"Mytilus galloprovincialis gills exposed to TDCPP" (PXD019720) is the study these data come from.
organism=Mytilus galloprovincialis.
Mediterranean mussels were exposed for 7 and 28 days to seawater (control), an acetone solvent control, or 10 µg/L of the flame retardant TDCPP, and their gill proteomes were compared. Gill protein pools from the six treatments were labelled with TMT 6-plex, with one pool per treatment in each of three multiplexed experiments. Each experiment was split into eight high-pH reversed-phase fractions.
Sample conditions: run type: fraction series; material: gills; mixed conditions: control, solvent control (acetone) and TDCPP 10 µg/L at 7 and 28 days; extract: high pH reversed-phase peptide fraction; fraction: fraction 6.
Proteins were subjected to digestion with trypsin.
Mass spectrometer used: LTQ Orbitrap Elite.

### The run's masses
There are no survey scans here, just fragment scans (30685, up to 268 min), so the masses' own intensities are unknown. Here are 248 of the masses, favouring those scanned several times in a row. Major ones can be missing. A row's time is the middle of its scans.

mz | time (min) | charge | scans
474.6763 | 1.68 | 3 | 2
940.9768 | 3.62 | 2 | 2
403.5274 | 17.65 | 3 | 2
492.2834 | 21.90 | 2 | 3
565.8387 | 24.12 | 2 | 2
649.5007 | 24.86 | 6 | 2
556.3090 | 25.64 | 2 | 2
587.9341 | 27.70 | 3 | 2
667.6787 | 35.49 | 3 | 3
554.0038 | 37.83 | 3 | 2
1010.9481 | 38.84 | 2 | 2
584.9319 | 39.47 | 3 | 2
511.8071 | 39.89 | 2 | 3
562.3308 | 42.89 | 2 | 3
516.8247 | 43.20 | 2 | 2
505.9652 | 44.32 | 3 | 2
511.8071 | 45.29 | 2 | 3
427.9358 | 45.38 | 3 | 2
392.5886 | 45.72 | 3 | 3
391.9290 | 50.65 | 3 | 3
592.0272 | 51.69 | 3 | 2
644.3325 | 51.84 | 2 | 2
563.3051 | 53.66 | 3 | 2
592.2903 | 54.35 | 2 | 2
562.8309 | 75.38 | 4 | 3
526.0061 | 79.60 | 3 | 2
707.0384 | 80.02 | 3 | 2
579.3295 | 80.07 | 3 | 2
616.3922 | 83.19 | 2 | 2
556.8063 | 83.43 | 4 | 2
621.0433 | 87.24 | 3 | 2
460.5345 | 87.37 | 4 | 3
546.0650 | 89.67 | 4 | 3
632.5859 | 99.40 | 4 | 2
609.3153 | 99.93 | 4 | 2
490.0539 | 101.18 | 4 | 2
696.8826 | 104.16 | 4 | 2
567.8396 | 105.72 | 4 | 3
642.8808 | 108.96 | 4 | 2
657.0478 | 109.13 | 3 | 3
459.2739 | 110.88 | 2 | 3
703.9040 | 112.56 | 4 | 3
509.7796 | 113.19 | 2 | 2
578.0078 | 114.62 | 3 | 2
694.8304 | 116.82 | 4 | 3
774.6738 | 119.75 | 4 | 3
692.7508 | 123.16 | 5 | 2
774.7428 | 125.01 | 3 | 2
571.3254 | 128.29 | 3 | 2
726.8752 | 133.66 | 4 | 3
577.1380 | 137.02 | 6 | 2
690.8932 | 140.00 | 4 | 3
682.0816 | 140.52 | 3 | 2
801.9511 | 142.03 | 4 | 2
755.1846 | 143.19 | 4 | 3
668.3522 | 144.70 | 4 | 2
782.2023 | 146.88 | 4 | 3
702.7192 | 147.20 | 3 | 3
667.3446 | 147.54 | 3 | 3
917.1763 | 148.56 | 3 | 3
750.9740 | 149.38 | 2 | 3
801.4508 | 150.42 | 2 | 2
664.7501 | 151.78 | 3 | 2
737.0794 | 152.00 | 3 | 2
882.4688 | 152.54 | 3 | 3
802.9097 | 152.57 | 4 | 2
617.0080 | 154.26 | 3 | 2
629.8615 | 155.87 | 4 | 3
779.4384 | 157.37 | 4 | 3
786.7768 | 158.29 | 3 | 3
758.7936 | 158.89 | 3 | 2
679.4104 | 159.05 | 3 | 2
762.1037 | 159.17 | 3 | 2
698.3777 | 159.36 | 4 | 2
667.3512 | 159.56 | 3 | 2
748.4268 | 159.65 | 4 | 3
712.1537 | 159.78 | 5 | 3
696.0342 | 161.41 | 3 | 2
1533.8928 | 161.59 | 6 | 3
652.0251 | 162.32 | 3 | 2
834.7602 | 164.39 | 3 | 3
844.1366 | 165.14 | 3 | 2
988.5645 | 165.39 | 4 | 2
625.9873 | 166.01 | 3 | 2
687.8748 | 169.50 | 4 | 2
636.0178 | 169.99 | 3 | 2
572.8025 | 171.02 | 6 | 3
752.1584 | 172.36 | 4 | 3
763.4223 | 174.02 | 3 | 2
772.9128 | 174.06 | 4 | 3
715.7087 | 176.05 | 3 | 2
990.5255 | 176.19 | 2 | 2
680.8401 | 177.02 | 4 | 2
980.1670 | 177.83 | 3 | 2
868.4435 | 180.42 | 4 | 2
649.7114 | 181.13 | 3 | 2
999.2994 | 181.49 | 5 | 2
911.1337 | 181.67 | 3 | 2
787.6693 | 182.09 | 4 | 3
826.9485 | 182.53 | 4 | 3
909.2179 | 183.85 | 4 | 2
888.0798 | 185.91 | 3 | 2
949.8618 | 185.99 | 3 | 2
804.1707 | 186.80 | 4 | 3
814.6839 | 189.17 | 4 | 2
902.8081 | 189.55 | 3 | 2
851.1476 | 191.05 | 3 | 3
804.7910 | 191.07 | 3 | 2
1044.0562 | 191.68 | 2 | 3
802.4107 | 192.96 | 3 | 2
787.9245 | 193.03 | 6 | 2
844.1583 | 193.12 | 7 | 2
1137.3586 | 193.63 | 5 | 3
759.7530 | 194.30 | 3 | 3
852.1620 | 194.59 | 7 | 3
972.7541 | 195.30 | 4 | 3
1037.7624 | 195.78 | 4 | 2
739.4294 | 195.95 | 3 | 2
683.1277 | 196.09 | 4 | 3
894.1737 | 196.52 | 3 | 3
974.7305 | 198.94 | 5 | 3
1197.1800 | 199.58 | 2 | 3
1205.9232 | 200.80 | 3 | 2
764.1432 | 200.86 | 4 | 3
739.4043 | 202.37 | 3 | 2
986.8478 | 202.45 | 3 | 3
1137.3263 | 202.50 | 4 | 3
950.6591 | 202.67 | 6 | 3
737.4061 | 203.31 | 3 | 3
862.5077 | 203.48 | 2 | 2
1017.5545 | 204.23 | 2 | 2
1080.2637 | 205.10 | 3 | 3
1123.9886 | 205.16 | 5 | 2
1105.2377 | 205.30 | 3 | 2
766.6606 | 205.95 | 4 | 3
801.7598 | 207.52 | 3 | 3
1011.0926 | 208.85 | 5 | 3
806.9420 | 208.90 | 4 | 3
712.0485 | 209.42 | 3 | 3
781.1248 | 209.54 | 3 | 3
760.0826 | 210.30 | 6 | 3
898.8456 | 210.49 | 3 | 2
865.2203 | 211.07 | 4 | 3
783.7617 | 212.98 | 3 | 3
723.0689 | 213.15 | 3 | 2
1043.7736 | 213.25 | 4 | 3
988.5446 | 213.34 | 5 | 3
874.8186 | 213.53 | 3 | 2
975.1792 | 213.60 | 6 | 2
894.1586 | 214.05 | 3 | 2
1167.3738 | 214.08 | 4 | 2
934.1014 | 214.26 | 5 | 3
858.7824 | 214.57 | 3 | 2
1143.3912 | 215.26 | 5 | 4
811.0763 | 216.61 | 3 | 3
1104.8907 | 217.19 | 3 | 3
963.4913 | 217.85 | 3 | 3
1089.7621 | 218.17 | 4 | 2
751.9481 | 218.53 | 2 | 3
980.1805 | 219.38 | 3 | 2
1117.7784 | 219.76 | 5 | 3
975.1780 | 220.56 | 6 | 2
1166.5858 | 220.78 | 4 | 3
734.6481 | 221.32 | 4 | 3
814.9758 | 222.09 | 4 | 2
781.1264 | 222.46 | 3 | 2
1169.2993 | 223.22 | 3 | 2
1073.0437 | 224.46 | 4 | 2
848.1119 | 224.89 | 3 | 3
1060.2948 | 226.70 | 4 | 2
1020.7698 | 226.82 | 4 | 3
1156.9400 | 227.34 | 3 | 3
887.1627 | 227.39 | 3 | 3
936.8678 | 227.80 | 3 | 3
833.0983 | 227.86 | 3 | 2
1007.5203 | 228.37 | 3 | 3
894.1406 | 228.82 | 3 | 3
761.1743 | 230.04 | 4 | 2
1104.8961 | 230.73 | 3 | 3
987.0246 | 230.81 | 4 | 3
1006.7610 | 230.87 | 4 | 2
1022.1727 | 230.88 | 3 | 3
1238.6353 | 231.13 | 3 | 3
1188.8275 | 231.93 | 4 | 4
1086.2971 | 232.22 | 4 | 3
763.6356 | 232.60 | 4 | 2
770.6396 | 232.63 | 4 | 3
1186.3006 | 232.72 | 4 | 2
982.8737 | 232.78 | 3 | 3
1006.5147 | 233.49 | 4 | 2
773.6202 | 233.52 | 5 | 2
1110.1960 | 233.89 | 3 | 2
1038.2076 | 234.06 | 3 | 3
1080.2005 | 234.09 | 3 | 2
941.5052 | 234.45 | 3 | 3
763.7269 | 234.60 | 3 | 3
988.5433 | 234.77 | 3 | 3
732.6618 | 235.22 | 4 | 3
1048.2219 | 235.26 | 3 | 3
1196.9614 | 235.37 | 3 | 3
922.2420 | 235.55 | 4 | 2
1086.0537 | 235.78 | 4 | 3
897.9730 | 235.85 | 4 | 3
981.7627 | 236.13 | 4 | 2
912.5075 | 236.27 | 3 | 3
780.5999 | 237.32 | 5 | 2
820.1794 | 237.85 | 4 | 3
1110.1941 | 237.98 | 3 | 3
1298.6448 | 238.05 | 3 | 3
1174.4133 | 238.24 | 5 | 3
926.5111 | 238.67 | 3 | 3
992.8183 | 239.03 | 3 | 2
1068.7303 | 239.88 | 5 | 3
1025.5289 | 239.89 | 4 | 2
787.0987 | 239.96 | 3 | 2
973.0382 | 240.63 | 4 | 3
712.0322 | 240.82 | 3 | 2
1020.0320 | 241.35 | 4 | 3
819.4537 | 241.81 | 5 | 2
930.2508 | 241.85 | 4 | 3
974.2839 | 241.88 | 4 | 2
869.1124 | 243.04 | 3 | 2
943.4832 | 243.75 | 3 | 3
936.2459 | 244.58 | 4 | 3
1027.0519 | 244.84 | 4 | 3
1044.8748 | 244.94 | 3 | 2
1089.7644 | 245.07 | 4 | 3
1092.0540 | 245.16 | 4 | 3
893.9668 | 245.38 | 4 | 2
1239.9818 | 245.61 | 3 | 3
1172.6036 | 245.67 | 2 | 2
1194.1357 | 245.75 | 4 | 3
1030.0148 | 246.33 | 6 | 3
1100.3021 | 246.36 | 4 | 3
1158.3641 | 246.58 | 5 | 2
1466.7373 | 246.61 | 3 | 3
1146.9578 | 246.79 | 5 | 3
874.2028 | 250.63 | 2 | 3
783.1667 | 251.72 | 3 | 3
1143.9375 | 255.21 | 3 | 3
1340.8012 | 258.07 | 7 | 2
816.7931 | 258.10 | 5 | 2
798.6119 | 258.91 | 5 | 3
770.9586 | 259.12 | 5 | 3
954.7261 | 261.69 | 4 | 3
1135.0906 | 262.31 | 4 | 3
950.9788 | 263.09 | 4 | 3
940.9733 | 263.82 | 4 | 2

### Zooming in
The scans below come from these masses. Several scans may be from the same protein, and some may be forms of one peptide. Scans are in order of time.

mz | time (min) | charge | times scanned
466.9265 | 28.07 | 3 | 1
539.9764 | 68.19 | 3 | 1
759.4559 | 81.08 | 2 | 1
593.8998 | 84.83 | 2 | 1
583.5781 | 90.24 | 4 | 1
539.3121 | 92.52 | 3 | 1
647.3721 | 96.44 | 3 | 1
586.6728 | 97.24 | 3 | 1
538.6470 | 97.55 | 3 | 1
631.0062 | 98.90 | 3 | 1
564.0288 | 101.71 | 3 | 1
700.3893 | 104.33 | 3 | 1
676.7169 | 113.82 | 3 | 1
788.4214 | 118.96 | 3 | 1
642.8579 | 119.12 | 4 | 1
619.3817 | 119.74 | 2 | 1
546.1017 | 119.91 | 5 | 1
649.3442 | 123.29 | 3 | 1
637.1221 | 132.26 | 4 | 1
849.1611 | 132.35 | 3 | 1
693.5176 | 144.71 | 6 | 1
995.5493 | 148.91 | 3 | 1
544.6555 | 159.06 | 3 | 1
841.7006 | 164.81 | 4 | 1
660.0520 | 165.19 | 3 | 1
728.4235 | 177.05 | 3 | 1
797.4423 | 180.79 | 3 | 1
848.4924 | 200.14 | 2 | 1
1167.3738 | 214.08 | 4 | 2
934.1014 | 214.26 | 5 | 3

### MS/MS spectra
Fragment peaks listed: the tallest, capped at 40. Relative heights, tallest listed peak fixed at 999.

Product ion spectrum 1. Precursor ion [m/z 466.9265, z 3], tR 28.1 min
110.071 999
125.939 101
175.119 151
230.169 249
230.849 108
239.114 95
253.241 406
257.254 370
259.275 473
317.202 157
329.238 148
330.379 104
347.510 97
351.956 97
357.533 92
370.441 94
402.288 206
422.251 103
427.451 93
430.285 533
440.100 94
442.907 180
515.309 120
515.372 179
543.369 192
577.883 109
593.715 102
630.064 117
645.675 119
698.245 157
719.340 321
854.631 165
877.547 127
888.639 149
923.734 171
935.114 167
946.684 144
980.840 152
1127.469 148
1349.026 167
Ranking:
1. [TMT6plex]-SLIHSNQQSR, 60%
2. something else, 40%
Fragment annotation: 110.07: imm. H; 175.12: y1; 230.17: tag ion; 317.20: b1; 402.29: a2; 430.29: b2; 515.37: a3; 543.37: b3; 719.34: y6

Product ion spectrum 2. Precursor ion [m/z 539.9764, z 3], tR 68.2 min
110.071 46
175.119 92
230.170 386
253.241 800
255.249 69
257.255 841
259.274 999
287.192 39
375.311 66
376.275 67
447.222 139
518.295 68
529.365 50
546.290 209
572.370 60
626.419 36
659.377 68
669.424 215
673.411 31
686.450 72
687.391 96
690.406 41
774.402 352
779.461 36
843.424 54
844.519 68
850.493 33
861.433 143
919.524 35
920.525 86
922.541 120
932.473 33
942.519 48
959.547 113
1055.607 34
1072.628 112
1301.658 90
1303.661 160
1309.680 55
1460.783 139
Ranking:
1. [TMT6plex]-GC[Carbamidomethyl]VLDSAPGK[TMT6plex]R, 99%
Fragment annotation: 175.12: y1; 230.17: tag ion; 287.19: b1; 447.22: b2; 518.30: a3; 546.29: b3; 572.37: y3-NH3; 659.38: b4; 669.42: y4-NH3; 686.45: y4; 774.40: b5; 843.42: b6-H2O; 844.52: y6; 861.43: b6; 932.47: b7; 942.52: y7-NH3; 959.55: y7; 1055.61: y8-NH3; 1072.63: y8

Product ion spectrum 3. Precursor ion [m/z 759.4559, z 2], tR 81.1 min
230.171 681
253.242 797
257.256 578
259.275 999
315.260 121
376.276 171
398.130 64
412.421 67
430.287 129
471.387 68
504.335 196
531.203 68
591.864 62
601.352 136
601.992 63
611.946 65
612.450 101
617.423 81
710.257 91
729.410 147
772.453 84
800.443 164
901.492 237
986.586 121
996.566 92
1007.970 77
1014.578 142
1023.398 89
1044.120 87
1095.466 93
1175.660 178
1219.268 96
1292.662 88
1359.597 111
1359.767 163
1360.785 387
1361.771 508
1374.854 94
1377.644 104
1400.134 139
Ranking:
1. [TMT6plex]-ISGNQATIQK[TMT6plex], 99%
Fragment annotation: 230.17: tag ion; 315.26: a1; 376.28: y1; 430.29: b2; 504.34: y2; 601.35: b4; 617.42: y3; 729.41: b5; 772.45: a6; 800.44: b6; 901.49: b7; 986.59: a8; 996.57: b8-H2O; 1014.58: b8; 1175.66: y9

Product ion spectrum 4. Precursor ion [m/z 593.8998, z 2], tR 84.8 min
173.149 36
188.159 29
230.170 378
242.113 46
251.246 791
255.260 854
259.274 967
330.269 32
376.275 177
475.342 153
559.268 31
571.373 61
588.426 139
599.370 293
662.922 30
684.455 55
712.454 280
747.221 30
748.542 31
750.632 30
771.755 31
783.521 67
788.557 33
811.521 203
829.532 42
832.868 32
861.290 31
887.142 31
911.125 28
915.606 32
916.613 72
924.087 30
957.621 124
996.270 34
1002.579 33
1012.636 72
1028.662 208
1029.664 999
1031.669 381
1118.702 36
Ranking: not identified

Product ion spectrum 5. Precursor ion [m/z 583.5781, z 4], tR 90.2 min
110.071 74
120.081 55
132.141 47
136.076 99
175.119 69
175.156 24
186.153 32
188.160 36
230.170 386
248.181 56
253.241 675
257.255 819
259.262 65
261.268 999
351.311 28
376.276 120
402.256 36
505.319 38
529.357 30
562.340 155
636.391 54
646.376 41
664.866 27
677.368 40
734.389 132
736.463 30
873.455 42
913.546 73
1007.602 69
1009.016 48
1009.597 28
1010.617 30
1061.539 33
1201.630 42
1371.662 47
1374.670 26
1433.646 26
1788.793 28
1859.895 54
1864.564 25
Ranking:
1. [TMT6plex]-K[TMT6plex]TDFYTGGLRGDGEK[TMT6plex], 99%
Fragment annotation: 120.08: imm. F; 136.08: imm. Y; 230.17: tag ion; 376.28: y1; 402.26: b3++; 505.32: y2; 562.34: y3; 664.87: b8++; 677.37: y4; 734.39: y5; 1201.63: y10-NH3

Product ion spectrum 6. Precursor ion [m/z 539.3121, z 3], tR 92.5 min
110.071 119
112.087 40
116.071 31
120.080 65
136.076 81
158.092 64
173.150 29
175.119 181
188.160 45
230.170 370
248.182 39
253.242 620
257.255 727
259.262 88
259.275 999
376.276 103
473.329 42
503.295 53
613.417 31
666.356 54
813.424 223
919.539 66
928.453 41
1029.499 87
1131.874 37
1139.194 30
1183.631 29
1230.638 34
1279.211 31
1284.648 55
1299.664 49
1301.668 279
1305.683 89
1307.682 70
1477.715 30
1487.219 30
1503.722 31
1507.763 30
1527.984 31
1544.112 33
Ranking:
1. [TMT6plex]-K[TMT6plex]TDFYTGGLR, 99%
Fragment annotation: 112.09: imm. R-NH3; 120.08: imm. F; 136.08: imm. Y; 158.09: y1-NH3; 175.12: y1; 230.17: tag ion; 503.30: y5; 666.36: y6; 813.42: y7; 928.45: y8; 1029.50: y9

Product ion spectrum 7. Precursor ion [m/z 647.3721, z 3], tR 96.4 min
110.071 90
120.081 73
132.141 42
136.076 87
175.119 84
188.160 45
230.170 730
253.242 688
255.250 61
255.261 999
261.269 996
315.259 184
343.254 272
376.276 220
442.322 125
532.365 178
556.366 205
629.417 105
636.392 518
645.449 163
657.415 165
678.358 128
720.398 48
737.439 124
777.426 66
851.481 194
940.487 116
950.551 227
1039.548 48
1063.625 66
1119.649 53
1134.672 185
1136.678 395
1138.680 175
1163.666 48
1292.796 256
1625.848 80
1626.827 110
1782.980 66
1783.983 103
Ranking:
1. [TMT6plex]-AK[TMT6plex]NEVYVGPTTFR, 90%
Fragment annotation: 120.08: imm. F; 136.08: imm. Y; 175.12: y1; 230.17: tag ion; 678.36: y6; 777.43: y7; 940.49: y8; 1039.55: y9
Probably mixed in: [TMT6plex]-IVNTPYK[TMT6plex], 2+, precursor 646.90. Ions: 376.28: y1; 442.32: b2; 556.37: b3; 636.39: y3; 657.42: b4; 737.44: y4; 851.48: y5; 950.55: y6

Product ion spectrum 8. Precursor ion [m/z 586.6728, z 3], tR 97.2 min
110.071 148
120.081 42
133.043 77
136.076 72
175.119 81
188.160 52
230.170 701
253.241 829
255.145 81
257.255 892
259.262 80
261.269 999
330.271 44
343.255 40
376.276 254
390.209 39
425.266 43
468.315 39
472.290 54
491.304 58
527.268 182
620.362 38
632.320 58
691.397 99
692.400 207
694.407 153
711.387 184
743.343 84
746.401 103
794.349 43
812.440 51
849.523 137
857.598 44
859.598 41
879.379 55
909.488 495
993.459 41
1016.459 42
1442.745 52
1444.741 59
Ranking:
1. [TMT6plex]-K[TMT6plex]FDPTGYDK[TMT6plex], 99%
Fragment annotation: 120.08: imm. F; 136.08: imm. Y; 230.17: tag ion; 376.28: y1; 425.27: b3++; 491.30: y2; 711.39: y4; 812.44: y5; 849.52: b3; 909.49: y6

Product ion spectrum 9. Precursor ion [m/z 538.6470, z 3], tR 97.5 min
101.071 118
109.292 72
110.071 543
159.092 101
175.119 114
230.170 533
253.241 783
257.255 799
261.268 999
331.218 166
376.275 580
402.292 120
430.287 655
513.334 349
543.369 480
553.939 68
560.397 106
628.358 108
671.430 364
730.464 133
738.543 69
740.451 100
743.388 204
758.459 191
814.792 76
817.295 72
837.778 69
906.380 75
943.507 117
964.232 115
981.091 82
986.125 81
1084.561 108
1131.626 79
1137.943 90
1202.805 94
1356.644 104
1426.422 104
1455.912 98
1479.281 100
Ranking:
1. [TMT6plex]-TVLQSLDDHK[TMT6plex], 99%
Fragment annotation: 101.07: imm. Q; 110.07: imm. H; 230.17: tag ion; 331.22: b1; 376.28: y1; 402.29: a2; 430.29: b2; 513.33: y2; 543.37: b3; 628.36: y3; 671.43: b4; 730.46: a5; 740.45: b5-H2O; 743.39: y4; 758.46: b5; 943.51: y6; 1084.56: b8-NH3

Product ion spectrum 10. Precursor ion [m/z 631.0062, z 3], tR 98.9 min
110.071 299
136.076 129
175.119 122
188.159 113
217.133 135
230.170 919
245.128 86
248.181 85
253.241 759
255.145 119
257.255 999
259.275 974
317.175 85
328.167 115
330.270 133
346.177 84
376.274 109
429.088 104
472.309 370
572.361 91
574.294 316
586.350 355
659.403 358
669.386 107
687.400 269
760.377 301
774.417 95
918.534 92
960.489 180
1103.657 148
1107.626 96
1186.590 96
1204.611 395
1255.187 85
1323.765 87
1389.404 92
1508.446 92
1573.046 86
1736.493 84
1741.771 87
Ranking:
1. K[TMT6plex]NNTPFTVWGTGSPR, 95%
Fragment annotation: 175.12: y1; 230.17: tag ion; 255.15: y2-NH3; 328.17: TPF-H2O internal; 330.27: a1; 346.18: TPF internal; 472.31: b2; 574.29: y6; 586.35: b3; 659.40: a4; 669.39: b4-H2O; 687.40: b4; 760.38: y7; 960.49: y9; 1186.59: y11-H2O; 1204.61: y11

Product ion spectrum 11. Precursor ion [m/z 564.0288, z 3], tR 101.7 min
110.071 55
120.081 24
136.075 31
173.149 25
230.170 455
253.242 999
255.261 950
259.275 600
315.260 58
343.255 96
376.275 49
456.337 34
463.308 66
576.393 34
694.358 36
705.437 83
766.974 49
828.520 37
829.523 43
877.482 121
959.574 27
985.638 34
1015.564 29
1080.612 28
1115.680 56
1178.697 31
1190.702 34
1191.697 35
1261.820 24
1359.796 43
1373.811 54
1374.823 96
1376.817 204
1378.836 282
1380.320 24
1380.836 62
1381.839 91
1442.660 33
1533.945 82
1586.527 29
Ranking:
1. [TMT6plex]-LLK[TMT6plex]GDEISK[TMT6plex], 90%
Fragment annotation: 230.17: tag ion; 315.26: a1; 343.26: b1; 376.28: y1; 456.34: b2; 463.31: y2; 576.39: y3; 705.44: y4; 877.48: y6; 985.64: b5

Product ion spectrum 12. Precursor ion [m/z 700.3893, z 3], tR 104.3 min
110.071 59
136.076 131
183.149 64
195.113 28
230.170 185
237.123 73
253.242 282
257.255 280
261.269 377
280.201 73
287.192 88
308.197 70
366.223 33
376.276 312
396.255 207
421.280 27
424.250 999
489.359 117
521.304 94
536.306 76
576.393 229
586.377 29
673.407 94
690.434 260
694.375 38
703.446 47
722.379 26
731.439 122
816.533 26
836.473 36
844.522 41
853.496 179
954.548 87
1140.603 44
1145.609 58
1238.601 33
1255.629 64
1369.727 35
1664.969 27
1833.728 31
Ranking:
1. [TMT6plex]-GHPPIIDGETYNSIK[TMT6plex], 99%
Fragment annotation: 110.07: imm. H; 136.08: imm. Y; 195.11: PP internal; 230.17: tag ion; 287.19: b1; 308.20: PPI internal; 366.22: b5++; 376.28: y1; 396.26: a2; 421.28: PPII internal; 424.25: b2; 489.36: y2; 521.30: b3; 536.31: PPIID internal; 576.39: y3; 673.41: y4-NH3; 690.43: y4; 703.45: a5; 731.44: b5; 816.53: a6; 836.47: y5-NH3; 844.52: b6; 853.50: y5; 954.55: y6; 1140.60: y8; 1145.61: b9; 1238.60: y9-NH3; 1255.63: y9

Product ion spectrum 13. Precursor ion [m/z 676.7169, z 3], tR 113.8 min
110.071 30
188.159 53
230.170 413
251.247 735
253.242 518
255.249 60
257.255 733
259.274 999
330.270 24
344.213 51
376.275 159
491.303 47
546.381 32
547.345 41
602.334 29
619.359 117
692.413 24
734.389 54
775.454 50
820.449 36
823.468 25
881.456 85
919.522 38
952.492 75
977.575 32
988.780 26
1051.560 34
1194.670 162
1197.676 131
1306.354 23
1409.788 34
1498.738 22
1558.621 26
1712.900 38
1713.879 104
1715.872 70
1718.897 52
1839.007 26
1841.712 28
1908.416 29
Ranking:
1. [TMT6plex]-NFK[TMT6plex]EVAFDQDK[TMT6plex], 90%
Fragment annotation: 230.17: tag ion; 344.21: b1; 376.28: y1; 491.30: y2; 602.33: y3-NH3; 619.36: y3; 734.39: y4; 881.46: y5; 952.49: y6; 977.58: b4; 1051.56: y7; 1409.79: b8

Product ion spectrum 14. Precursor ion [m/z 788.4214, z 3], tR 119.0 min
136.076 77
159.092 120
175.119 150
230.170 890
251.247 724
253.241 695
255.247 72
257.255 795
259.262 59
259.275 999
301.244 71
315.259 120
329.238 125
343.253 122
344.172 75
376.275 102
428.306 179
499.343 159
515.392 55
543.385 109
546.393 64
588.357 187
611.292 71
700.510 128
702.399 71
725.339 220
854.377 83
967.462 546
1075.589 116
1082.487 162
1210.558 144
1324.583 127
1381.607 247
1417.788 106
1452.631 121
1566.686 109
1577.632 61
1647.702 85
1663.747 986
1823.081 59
Ranking:
1. [TMT6plex]-LK[TMT6plex]PNAGNGADLENYSWR, 99%
Fragment annotation: 136.08: imm. Y; 159.09: imm. W; 175.12: y1; 230.17: tag ion; 315.26: a1; 343.25: b1; 344.17: y2-NH3; 611.29: y4; 700.51: b2; 725.34: y5; 854.38: y6; 967.46: y7; 1082.49: y8; 1210.56: y10; 1324.58: y11; 1381.61: y12; 1452.63: y13; 1566.69: y14; 1663.75: y15

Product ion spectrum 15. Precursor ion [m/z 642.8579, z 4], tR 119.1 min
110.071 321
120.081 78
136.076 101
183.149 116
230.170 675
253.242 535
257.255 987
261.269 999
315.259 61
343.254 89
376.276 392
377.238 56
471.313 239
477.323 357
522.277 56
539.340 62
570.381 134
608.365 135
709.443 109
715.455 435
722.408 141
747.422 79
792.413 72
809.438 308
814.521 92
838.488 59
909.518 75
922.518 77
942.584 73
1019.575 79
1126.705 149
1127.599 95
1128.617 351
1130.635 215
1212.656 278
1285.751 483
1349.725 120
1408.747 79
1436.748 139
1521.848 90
Ranking:
1. [TMT6plex]-YEFGK[TMT6plex]EHSLPLSNMTK[TMT6plex], 99%
Fragment annotation: 110.07: imm. H; 120.08: imm. F; 136.08: imm. Y; 230.17: tag ion; 376.28: y1; 477.32: y2; 522.28: b2; 608.37: y3; 722.41: y4; 792.41: y5-NH3; 809.44: y5; 922.52: y6; 1019.58: y7; 1212.66: b6; 1349.73: b7; 1436.75: b8

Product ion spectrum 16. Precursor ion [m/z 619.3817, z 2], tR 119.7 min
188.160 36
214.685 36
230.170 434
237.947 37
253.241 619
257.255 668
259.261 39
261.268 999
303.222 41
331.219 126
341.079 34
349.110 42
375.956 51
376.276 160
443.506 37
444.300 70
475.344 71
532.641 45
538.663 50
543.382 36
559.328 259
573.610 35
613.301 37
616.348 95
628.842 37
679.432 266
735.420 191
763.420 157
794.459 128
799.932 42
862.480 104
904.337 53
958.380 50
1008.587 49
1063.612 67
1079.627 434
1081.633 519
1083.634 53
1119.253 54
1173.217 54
Ranking:
1. [TMT6plex]-TLDGFVK[TMT6plex], 99%
Fragment annotation: 230.17: tag ion; 303.22: a1; 331.22: b1; 376.28: y1; 444.30: b2; 475.34: y2; 559.33: b3; 616.35: b4; 679.43: y4; 735.42: a5; 763.42: b5; 794.46: y5; 862.48: b6

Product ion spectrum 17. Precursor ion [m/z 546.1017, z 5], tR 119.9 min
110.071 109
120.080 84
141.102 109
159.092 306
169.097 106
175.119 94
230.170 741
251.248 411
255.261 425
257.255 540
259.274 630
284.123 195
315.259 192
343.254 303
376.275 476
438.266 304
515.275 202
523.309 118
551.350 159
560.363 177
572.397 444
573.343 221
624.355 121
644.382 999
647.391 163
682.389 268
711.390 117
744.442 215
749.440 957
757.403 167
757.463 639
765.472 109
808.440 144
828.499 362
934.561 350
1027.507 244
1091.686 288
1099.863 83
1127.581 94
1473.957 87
Ranking:
1. [TMT6plex]-AHLMSEEVPADWDSK[TMT6plex]PVK[TMT6plex], 90%
Fragment annotation: 110.07: imm. H; 159.09: imm. W; 230.17: tag ion; 376.28: y1; 438.27: b2; 551.35: b3; 572.40: y3; 682.39: b4; 1027.51: b7

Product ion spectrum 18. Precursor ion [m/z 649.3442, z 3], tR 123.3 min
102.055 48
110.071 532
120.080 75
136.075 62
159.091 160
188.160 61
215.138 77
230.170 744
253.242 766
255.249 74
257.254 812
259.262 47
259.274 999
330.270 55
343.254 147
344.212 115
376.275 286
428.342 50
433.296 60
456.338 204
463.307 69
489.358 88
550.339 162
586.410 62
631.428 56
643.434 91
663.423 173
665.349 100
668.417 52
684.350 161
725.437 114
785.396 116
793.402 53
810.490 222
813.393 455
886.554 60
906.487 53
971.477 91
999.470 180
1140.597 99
Ranking:
1. [TMT6plex]-NPNEEWHFLSSK[TMT6plex], 99%
Fragment annotation: 102.06: imm. E; 110.07: imm. H; 120.08: imm. F; 159.09: imm. W; 230.17: tag ion; 344.21: b1; 376.28: y1; 463.31: y2; 550.34: y3; 663.42: y4; 684.35: b4; 785.40: a5; 810.49: y5; 813.39: b5; 971.48: a6; 999.47: b6

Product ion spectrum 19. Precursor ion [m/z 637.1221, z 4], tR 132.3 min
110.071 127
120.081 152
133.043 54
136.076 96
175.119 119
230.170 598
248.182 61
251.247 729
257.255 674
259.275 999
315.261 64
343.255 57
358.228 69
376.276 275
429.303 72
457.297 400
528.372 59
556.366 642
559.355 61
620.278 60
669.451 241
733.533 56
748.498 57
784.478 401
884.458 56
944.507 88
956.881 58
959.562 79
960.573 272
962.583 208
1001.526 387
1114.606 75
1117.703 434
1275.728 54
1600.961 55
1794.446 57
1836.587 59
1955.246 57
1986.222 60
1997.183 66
Ranking:
1. [TMT6plex]-GAVVIDC[Carbamidomethyl]GINSIPDATK[TMT6plex]K[TMT6plex], 99%
Fragment annotation: 133.04: imm. C(cam); 230.17: tag ion; 358.23: b2; 376.28: y1; 429.30: a3; 457.30: b3; 528.37: a4; 556.37: b4; 559.36: y6++; 669.45: b5; 733.53: y2; 784.48: b6; 944.51: b7; 1001.53: b8; 1114.61: b9; 1117.70: y6

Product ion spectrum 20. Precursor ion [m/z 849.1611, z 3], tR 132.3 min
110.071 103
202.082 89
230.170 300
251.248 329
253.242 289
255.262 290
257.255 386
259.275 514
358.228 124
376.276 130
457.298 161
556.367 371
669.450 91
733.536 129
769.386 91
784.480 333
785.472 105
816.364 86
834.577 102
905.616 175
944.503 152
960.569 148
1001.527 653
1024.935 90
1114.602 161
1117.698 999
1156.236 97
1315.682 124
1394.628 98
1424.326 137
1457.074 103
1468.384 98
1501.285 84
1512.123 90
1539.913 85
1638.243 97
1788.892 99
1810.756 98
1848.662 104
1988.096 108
The same neutral mass as scan 19, at another charge and at about the same time. The peaks in common include scan 19's b5, b6, b7, b8, b9, y1, y2 and y6.
Ranking:
1. [TMT6plex]-GAVVIDC[Carbamidomethyl]GINSIPDATK[TMT6plex]K[TMT6plex], 99%
Fragment annotation: 202.08: NS internal; 230.17: tag ion; 358.23: b2; 376.28: y1; 457.30: b3; 556.37: b4; 669.45: b5; 733.54: y2; 784.48: b6; 834.58: y3; 905.62: y4; 944.50: b7; 1001.53: b8; 1114.60: b9; 1117.70: y6; 1315.68: b11

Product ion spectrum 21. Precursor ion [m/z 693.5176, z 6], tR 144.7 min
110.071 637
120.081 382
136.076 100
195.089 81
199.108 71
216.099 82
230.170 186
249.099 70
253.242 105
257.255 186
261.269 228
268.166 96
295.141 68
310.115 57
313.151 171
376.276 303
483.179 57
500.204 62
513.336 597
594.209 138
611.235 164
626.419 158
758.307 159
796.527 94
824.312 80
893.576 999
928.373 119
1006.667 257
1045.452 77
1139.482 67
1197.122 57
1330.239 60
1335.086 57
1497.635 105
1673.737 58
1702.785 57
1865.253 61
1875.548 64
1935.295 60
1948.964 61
Ranking:
1. QHGC[Carbamidomethyl]QFTSVVPTNVYGPHDNFNLEDGHVLPGLIHK[TMT6plex], 90%
Fragment annotation: 110.07: imm. H; 120.08: imm. F; 136.08: imm. Y; 195.09: HG internal; 199.11: PT internal; 216.10: TN internal; 230.17: tag ion; 249.10: b2-NH3; 268.17: LPG internal; 295.14: PTN-H2O internal; 310.12: DGH internal; 313.15: PTN internal; 376.28: y1; 483.18: b4; 513.34: y2; 594.21: b5-NH3; 611.24: b5; 626.42: y3; 758.31: b6; 796.53: y5; 893.58: y6; 928.37: b8-H2O; 1006.67: y7; 1045.45: b9

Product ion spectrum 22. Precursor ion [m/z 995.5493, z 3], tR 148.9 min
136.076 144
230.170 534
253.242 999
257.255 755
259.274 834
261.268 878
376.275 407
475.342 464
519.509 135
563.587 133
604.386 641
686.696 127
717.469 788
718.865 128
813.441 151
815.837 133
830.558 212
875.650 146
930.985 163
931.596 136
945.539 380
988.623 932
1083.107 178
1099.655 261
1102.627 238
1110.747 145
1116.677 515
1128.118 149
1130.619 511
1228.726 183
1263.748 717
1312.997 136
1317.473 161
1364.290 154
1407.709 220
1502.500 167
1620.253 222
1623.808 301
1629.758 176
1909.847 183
Ranking:
1. [TMT6plex]-K[TMT6plex]NEDGQYNTNVFQGTILEVK[TMT6plex], 99%
Fragment annotation: 136.08: imm. Y; 230.17: tag ion; 376.28: y1; 475.34: y2; 604.39: y3; 717.47: y4; 830.56: y5; 931.60: y6; 945.54: b4; 988.62: y7; 1099.66: y8-NH3; 1102.63: a6; 1116.68: y8; 1130.62: b6; 1263.75: y9

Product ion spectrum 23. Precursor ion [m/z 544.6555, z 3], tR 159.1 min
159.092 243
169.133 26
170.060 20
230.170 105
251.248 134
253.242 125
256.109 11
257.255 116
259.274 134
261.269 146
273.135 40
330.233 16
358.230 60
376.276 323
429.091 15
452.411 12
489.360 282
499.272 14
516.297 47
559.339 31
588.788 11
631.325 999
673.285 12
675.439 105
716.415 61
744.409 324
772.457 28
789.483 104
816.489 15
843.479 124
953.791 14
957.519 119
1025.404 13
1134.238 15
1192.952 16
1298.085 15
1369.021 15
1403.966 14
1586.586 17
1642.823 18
Ranking:
1. [TMT6plex]-QSADIVNWLK[TMT6plex], 99%
Fragment annotation: 159.09: imm. W; 230.17: tag ion; 330.23: a1; 358.23: b1; 376.28: y1; 489.36: y2; 499.27: b3-NH3; 516.30: b3; 631.33: b4; 675.44: y3; 716.42: a5; 744.41: b5; 772.46: y4-NH3; 789.48: y4; 843.48: b6; 957.52: b7

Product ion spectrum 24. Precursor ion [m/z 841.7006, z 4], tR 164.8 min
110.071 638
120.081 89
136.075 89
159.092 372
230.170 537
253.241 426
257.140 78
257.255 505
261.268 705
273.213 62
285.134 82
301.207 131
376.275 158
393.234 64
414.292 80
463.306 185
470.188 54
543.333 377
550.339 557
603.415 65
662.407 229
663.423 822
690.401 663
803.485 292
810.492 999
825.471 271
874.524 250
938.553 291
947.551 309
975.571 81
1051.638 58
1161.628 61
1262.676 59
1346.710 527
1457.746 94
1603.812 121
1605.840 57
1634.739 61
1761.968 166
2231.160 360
Against scan 18, the neutral mass is about 1417.76 Da heavier. Shared peaks include scan 18's y1, y2, y3, y4 and y5. Shifted by that mass: that scan's b1 to 1761.97 (b12 here), b5 to 2231.16 (b16 here).
Ranking:
1. [TMT6plex]-AIEFIATGEEK[TMT6plex]NPNEEWHFLSSK[TMT6plex], 99%
Fragment annotation: 110.07: imm. H; 120.08: imm. F; 159.09: imm. W; 230.17: tag ion; 257.14: HF-CO internal; 273.21: a1; 285.13: HF internal; 301.21: b1; 376.28: y1; 414.29: b2; 463.31: y2; 470.19: PNEE internal; 543.33: b3; 550.34: y3; 662.41: a4; 663.42: y4; 690.40: b4; 803.49: b5; 810.49: y5; 874.52: b6; 947.55: y6; 975.57: b7; 1161.63: b9; 1262.68: y8; 1761.97: b12; 2231.16: b16

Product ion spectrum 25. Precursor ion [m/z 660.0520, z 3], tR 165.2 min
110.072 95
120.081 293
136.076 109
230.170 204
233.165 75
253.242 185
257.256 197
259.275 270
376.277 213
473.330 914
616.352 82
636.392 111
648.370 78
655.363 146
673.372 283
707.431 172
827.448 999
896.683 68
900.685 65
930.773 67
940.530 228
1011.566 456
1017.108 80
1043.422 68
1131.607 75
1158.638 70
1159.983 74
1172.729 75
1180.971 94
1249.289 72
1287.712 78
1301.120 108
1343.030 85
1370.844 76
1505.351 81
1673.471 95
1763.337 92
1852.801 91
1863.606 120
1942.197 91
Ranking:
1. [TMT6plex]-VAESGPGLAFIAYPK[TMT6plex], 99%
Fragment annotation: 120.08: imm. F; 136.08: imm. Y; 230.17: tag ion; 376.28: y1; 473.33: y2; 616.35: b4; 636.39: y3; 655.36: b5-H2O; 673.37: b5; 707.43: y4; 827.45: b7; 940.53: b8; 1011.57: b9; 1158.64: b10

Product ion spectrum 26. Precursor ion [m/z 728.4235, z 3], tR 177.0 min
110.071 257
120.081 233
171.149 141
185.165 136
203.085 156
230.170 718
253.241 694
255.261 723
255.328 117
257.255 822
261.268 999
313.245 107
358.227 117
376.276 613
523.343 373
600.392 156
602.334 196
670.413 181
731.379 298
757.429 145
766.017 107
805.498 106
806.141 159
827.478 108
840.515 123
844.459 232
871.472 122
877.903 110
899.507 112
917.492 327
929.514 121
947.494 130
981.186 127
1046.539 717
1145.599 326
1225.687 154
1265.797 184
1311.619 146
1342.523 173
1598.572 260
Ranking:
1. AMIEK[TMT6plex]DEVVVIGFFK[TMT6plex], 99%
Fragment annotation: 120.08: imm. F; 203.09: b2; 230.17: tag ion; 376.28: y1; 523.34: y2; 600.39: IEK[TMT6plex] internal; 602.33: EK[TMT6plex]D internal; 670.41: y3; 731.38: EK[TMT6plex]DE internal; 757.43: b12++; 840.52: y5; 917.49: b6; 1046.54: b7; 1145.60: b8

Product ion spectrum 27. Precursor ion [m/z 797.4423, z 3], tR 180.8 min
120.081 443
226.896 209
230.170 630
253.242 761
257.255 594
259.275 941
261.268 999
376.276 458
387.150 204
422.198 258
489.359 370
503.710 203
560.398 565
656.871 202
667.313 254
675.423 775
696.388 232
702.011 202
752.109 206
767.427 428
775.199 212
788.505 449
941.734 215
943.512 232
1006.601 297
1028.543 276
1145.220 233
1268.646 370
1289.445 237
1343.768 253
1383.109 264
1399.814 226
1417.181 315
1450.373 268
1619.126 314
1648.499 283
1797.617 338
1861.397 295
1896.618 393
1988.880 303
Ranking:
1. [TMT6plex]-LEHSAGFGLEFNALDALK[TMT6plex], 90%
Fragment annotation: 120.08: imm. F; 230.17: tag ion; 376.28: y1; 489.36: y2; 560.40: y3; 675.42: y4; 696.39: b4; 767.43: b5; 788.51: y5; 1028.54: b8

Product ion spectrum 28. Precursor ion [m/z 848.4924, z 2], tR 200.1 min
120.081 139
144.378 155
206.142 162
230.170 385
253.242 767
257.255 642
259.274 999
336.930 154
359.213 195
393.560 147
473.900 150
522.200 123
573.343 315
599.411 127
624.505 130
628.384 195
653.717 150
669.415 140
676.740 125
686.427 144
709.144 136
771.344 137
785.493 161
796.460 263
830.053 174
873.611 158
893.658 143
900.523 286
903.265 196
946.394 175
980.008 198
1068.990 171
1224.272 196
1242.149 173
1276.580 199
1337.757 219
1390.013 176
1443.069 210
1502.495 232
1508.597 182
Ranking:
1. [TMT6plex]-ELTLVDFLC[Carbamidomethyl]K[TMT6plex], 98%
Fragment annotation: 120.08: imm. F; 230.17: tag ion; 359.21: b1; 573.34: b3; 686.43: b4; 785.49: b5; 796.46: y4; 900.52: b6; 1337.76: y9

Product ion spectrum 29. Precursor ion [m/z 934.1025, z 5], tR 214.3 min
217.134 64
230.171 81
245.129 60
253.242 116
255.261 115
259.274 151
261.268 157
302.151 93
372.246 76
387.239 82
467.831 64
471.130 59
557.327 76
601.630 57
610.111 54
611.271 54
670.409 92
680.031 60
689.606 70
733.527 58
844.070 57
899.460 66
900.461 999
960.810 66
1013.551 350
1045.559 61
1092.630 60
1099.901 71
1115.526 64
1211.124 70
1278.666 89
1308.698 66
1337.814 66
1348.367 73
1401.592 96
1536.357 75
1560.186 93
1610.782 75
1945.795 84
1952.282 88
Ranking:
1. [TMT6plex]-AAQGIDDIPFGITSNTDIFK[TMT6plex]EYEMESDGVALFK[TMT6plex]K[TMT6plex], 60%
2. something else, 40%
Fragment annotation: 230.17: tag ion; 302.15: PFG internal; 372.25: b2; 557.33: b4; 670.41: b5; 733.53: y2; 900.46: b7; 1013.55: b8

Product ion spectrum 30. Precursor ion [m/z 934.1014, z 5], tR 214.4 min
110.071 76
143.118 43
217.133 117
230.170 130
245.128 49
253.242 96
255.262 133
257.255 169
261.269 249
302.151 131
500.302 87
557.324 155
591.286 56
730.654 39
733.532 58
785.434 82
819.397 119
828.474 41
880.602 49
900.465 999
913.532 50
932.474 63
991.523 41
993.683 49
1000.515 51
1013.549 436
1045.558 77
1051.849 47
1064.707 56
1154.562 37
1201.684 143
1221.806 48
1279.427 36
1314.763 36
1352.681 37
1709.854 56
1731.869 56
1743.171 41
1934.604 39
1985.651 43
Ranking:
1. [TMT6plex]-AAQGIDDIPFGITSNTDIFK[TMT6plex]EYEMESDGVALFK[TMT6plex]K[TMT6plex], 90%
Fragment annotation: 217.13: PF-CO internal; 230.17: tag ion; 245.13: PF internal; 302.15: PFG internal; 500.30: b3; 557.32: b4; 733.53: y2; 785.43: b6; 880.60: y3; 900.47: b7; 993.68: y4; 1013.55: b8

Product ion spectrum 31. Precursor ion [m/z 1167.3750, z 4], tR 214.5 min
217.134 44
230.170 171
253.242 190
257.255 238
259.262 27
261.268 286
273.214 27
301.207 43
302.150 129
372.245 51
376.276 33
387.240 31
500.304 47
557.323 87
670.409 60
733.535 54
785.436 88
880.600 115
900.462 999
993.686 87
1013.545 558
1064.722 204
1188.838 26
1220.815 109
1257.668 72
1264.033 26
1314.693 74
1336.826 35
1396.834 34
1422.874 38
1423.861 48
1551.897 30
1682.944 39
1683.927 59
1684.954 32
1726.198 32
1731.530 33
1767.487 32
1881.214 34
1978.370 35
The same neutral mass as scan 30, in a different charge state and at about the same time. The peaks in common include that scan's b3, b4, b6, b7, b8, y2, y3 and y4.
Ranking:
1. [TMT6plex]-AAQGIDDIPFGITSNTDIFK[TMT6plex]EYEMESDGVALFK[TMT6plex]K[TMT6plex], 99%
Fragment annotation: 230.17: tag ion; 273.21: a1; 301.21: b1; 302.15: PFG internal; 372.25: b2; 376.28: y1; 500.30: b3; 557.32: b4; 670.41: b5; 733.54: y2; 785.44: b6; 880.60: y3; 900.46: b7; 993.69: y4; 1013.55: b8; 1064.72: y5; 1220.82: y7; 1257.67: b10; 1314.69: b11; 1422.87: y9; 1682.94: y11

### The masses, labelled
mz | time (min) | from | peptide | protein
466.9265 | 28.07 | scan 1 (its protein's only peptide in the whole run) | [TMT6plex]-SLIHSNQQSR (uncertain) | Uncharacterized protein (A0A8B6GT84), if the peptide is right (rests on one peptide)
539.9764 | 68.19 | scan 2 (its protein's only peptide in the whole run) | [TMT6plex]-GC[Carbamidomethyl]VLDSAPGK[TMT6plex]R | Transmembrane protein 53 (A0A8B6BQS6) (rests on one peptide)
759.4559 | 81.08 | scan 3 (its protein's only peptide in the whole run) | [TMT6plex]-ISGNQATIQK[TMT6plex] | Rho GTPase-activating protein 12/27 (A0A8B6CZZ7) (rests on one peptide)
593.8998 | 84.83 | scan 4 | unassigned | -
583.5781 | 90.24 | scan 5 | [TMT6plex]-K[TMT6plex]TDFYTGGLRGDGEK[TMT6plex] | Nuclear migration protein nudC (A0A8B6GXZ3)
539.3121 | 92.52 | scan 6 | [TMT6plex]-K[TMT6plex]TDFYTGGLR | Nuclear migration protein nudC (A0A8B6GXZ3)
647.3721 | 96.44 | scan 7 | [TMT6plex]-AK[TMT6plex]NEVYVGPTTFR | Dynein heavy chain, axonemal (A0A8B6BDQ5)
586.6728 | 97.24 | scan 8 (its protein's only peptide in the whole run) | [TMT6plex]-K[TMT6plex]FDPTGYDK[TMT6plex] | Katanin p60 ATPase-containing subunit A1 (A0A8B6DI49) (rests on one peptide)
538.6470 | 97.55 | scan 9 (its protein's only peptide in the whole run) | [TMT6plex]-TVLQSLDDHK[TMT6plex] | Hydroxyacid-oxoacid transhydrogenase (A0A8B6DRB8) (rests on one peptide)
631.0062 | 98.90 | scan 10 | K[TMT6plex]NNTPFTVWGTGSPR | GDP-L-fucose synthase (A0A8B6CCQ1)
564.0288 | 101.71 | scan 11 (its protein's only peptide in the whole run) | [TMT6plex]-LLK[TMT6plex]GDEISK[TMT6plex] | Mitochondria-eating protein C-terminal domain-containing protein (A0A8B6D420) (rests on one peptide)
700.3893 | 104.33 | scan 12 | [TMT6plex]-GHPPIIDGETYNSIK[TMT6plex] | Nuclear migration protein nudC (A0A8B6GXZ3)
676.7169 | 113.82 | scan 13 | [TMT6plex]-NFK[TMT6plex]EVAFDQDK[TMT6plex] | Protein disulfide-isomerase (A0A8B6EJ02)
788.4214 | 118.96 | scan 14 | [TMT6plex]-LK[TMT6plex]PNAGNGADLENYSWR | Nuclear migration protein nudC (A0A8B6GXZ3)
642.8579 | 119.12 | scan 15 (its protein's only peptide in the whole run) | [TMT6plex]-YEFGK[TMT6plex]EHSLPLSNMTK[TMT6plex] | NADH dehydrogenase [ubiquinone] 1 alpha subcomplex subunit 2 (A0A8B6D4K7) (rests on one peptide)
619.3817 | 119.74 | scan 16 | [TMT6plex]-TLDGFVK[TMT6plex] | Protein disulfide-isomerase (A0A8B6EJ02)
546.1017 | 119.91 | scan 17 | [TMT6plex]-AHLMSEEVPADWDSK[TMT6plex]PVK[TMT6plex] | Protein disulfide-isomerase (A0A8B6EJ02)
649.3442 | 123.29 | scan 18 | [TMT6plex]-NPNEEWHFLSSK[TMT6plex] | GDP-L-fucose synthase (A0A8B6CCQ1)
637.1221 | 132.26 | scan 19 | [TMT6plex]-GAVVIDC[Carbamidomethyl]GINSIPDATK[TMT6plex]K[TMT6plex] | C-1-tetrahydrofolate synthase, cytoplasmic (A0A8B6GBK5)
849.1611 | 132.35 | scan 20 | [TMT6plex]-GAVVIDC[Carbamidomethyl]GINSIPDATK[TMT6plex]K[TMT6plex] | C-1-tetrahydrofolate synthase, cytoplasmic (A0A8B6GBK5)
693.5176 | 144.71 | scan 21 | QHGC[Carbamidomethyl]QFTSVVPTNVYGPHDNFNLEDGHVLPGLIHK[TMT6plex] | GDP-L-fucose synthase (A0A8B6CCQ1)
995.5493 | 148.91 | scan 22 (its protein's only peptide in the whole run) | [TMT6plex]-K[TMT6plex]NEDGQYNTNVFQGTILEVK[TMT6plex] | Uncharacterized protein (A0A8B6CXJ4) (rests on one peptide)
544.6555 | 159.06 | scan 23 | [TMT6plex]-QSADIVNWLK[TMT6plex] | Protein disulfide-isomerase (A0A8B6EJ02)
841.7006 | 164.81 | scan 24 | [TMT6plex]-AIEFIATGEEK[TMT6plex]NPNEEWHFLSSK[TMT6plex] | GDP-L-fucose synthase (A0A8B6CCQ1)
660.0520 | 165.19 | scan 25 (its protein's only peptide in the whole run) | [TMT6plex]-VAESGPGLAFIAYPK[TMT6plex] | Transporter (A0A8B6HK91) (rests on one peptide)
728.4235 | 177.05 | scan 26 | AMIEK[TMT6plex]DEVVVIGFFK[TMT6plex] | Protein disulfide-isomerase (A0A8B6EJ02)
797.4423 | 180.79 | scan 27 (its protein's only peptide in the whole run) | [TMT6plex]-LEHSAGFGLEFNALDALK[TMT6plex] | TIP41-like protein (A0A8B6DPH9) (rests on one peptide)
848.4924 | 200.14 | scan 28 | [TMT6plex]-ELTLVDFLC[Carbamidomethyl]K[TMT6plex] | Dynein heavy chain, axonemal (A0A8B6BDQ5)
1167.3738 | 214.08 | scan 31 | [TMT6plex]-AAQGIDDIPFGITSNTDIFK[TMT6plex]EYEMESDGVALFK[TMT6plex]K[TMT6plex] | Protein disulfide-isomerase (A0A8B6EJ02)
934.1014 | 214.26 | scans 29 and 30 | [TMT6plex]-AAQGIDDIPFGITSNTDIFK[TMT6plex]EYEMESDGVALFK[TMT6plex]K[TMT6plex] | Protein disulfide-isomerase (A0A8B6EJ02)

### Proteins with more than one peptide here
- Scans 5, 6, 12 and 14: 4 peptides of Nuclear migration protein nudC (MGAL_10B074680, A0A8B6GXZ3). These scans cover residues 36-50, 161-177 and 215-229 of its 333 residues.
- Scans 7 and 28: 2 peptides of Dynein heavy chain, axonemal (MGAL_10B033360, A0A8B6BDQ5). These scans cover residues 996-1008 and 1526-1535 of its 2717 residues.
- Scans 10, 18, 21 and 24: 4 peptides of GDP-L-fucose synthase (MGAL_10B027456, A0A8B6CCQ1). These scans cover residues 19-41, 157-191 and 197-211 of its 318 residues.
- Scans 13, 16, 17, 23, 26, 30 and 31: 6 peptides of Protein disulfide-isomerase (MGAL_10B011470, A0A8B6EJ02). These scans cover residues 117-126, 144-158, 171-204, 349-366, 372-382 and 457-463 of its 497 residues. Scan 29 may belong here too.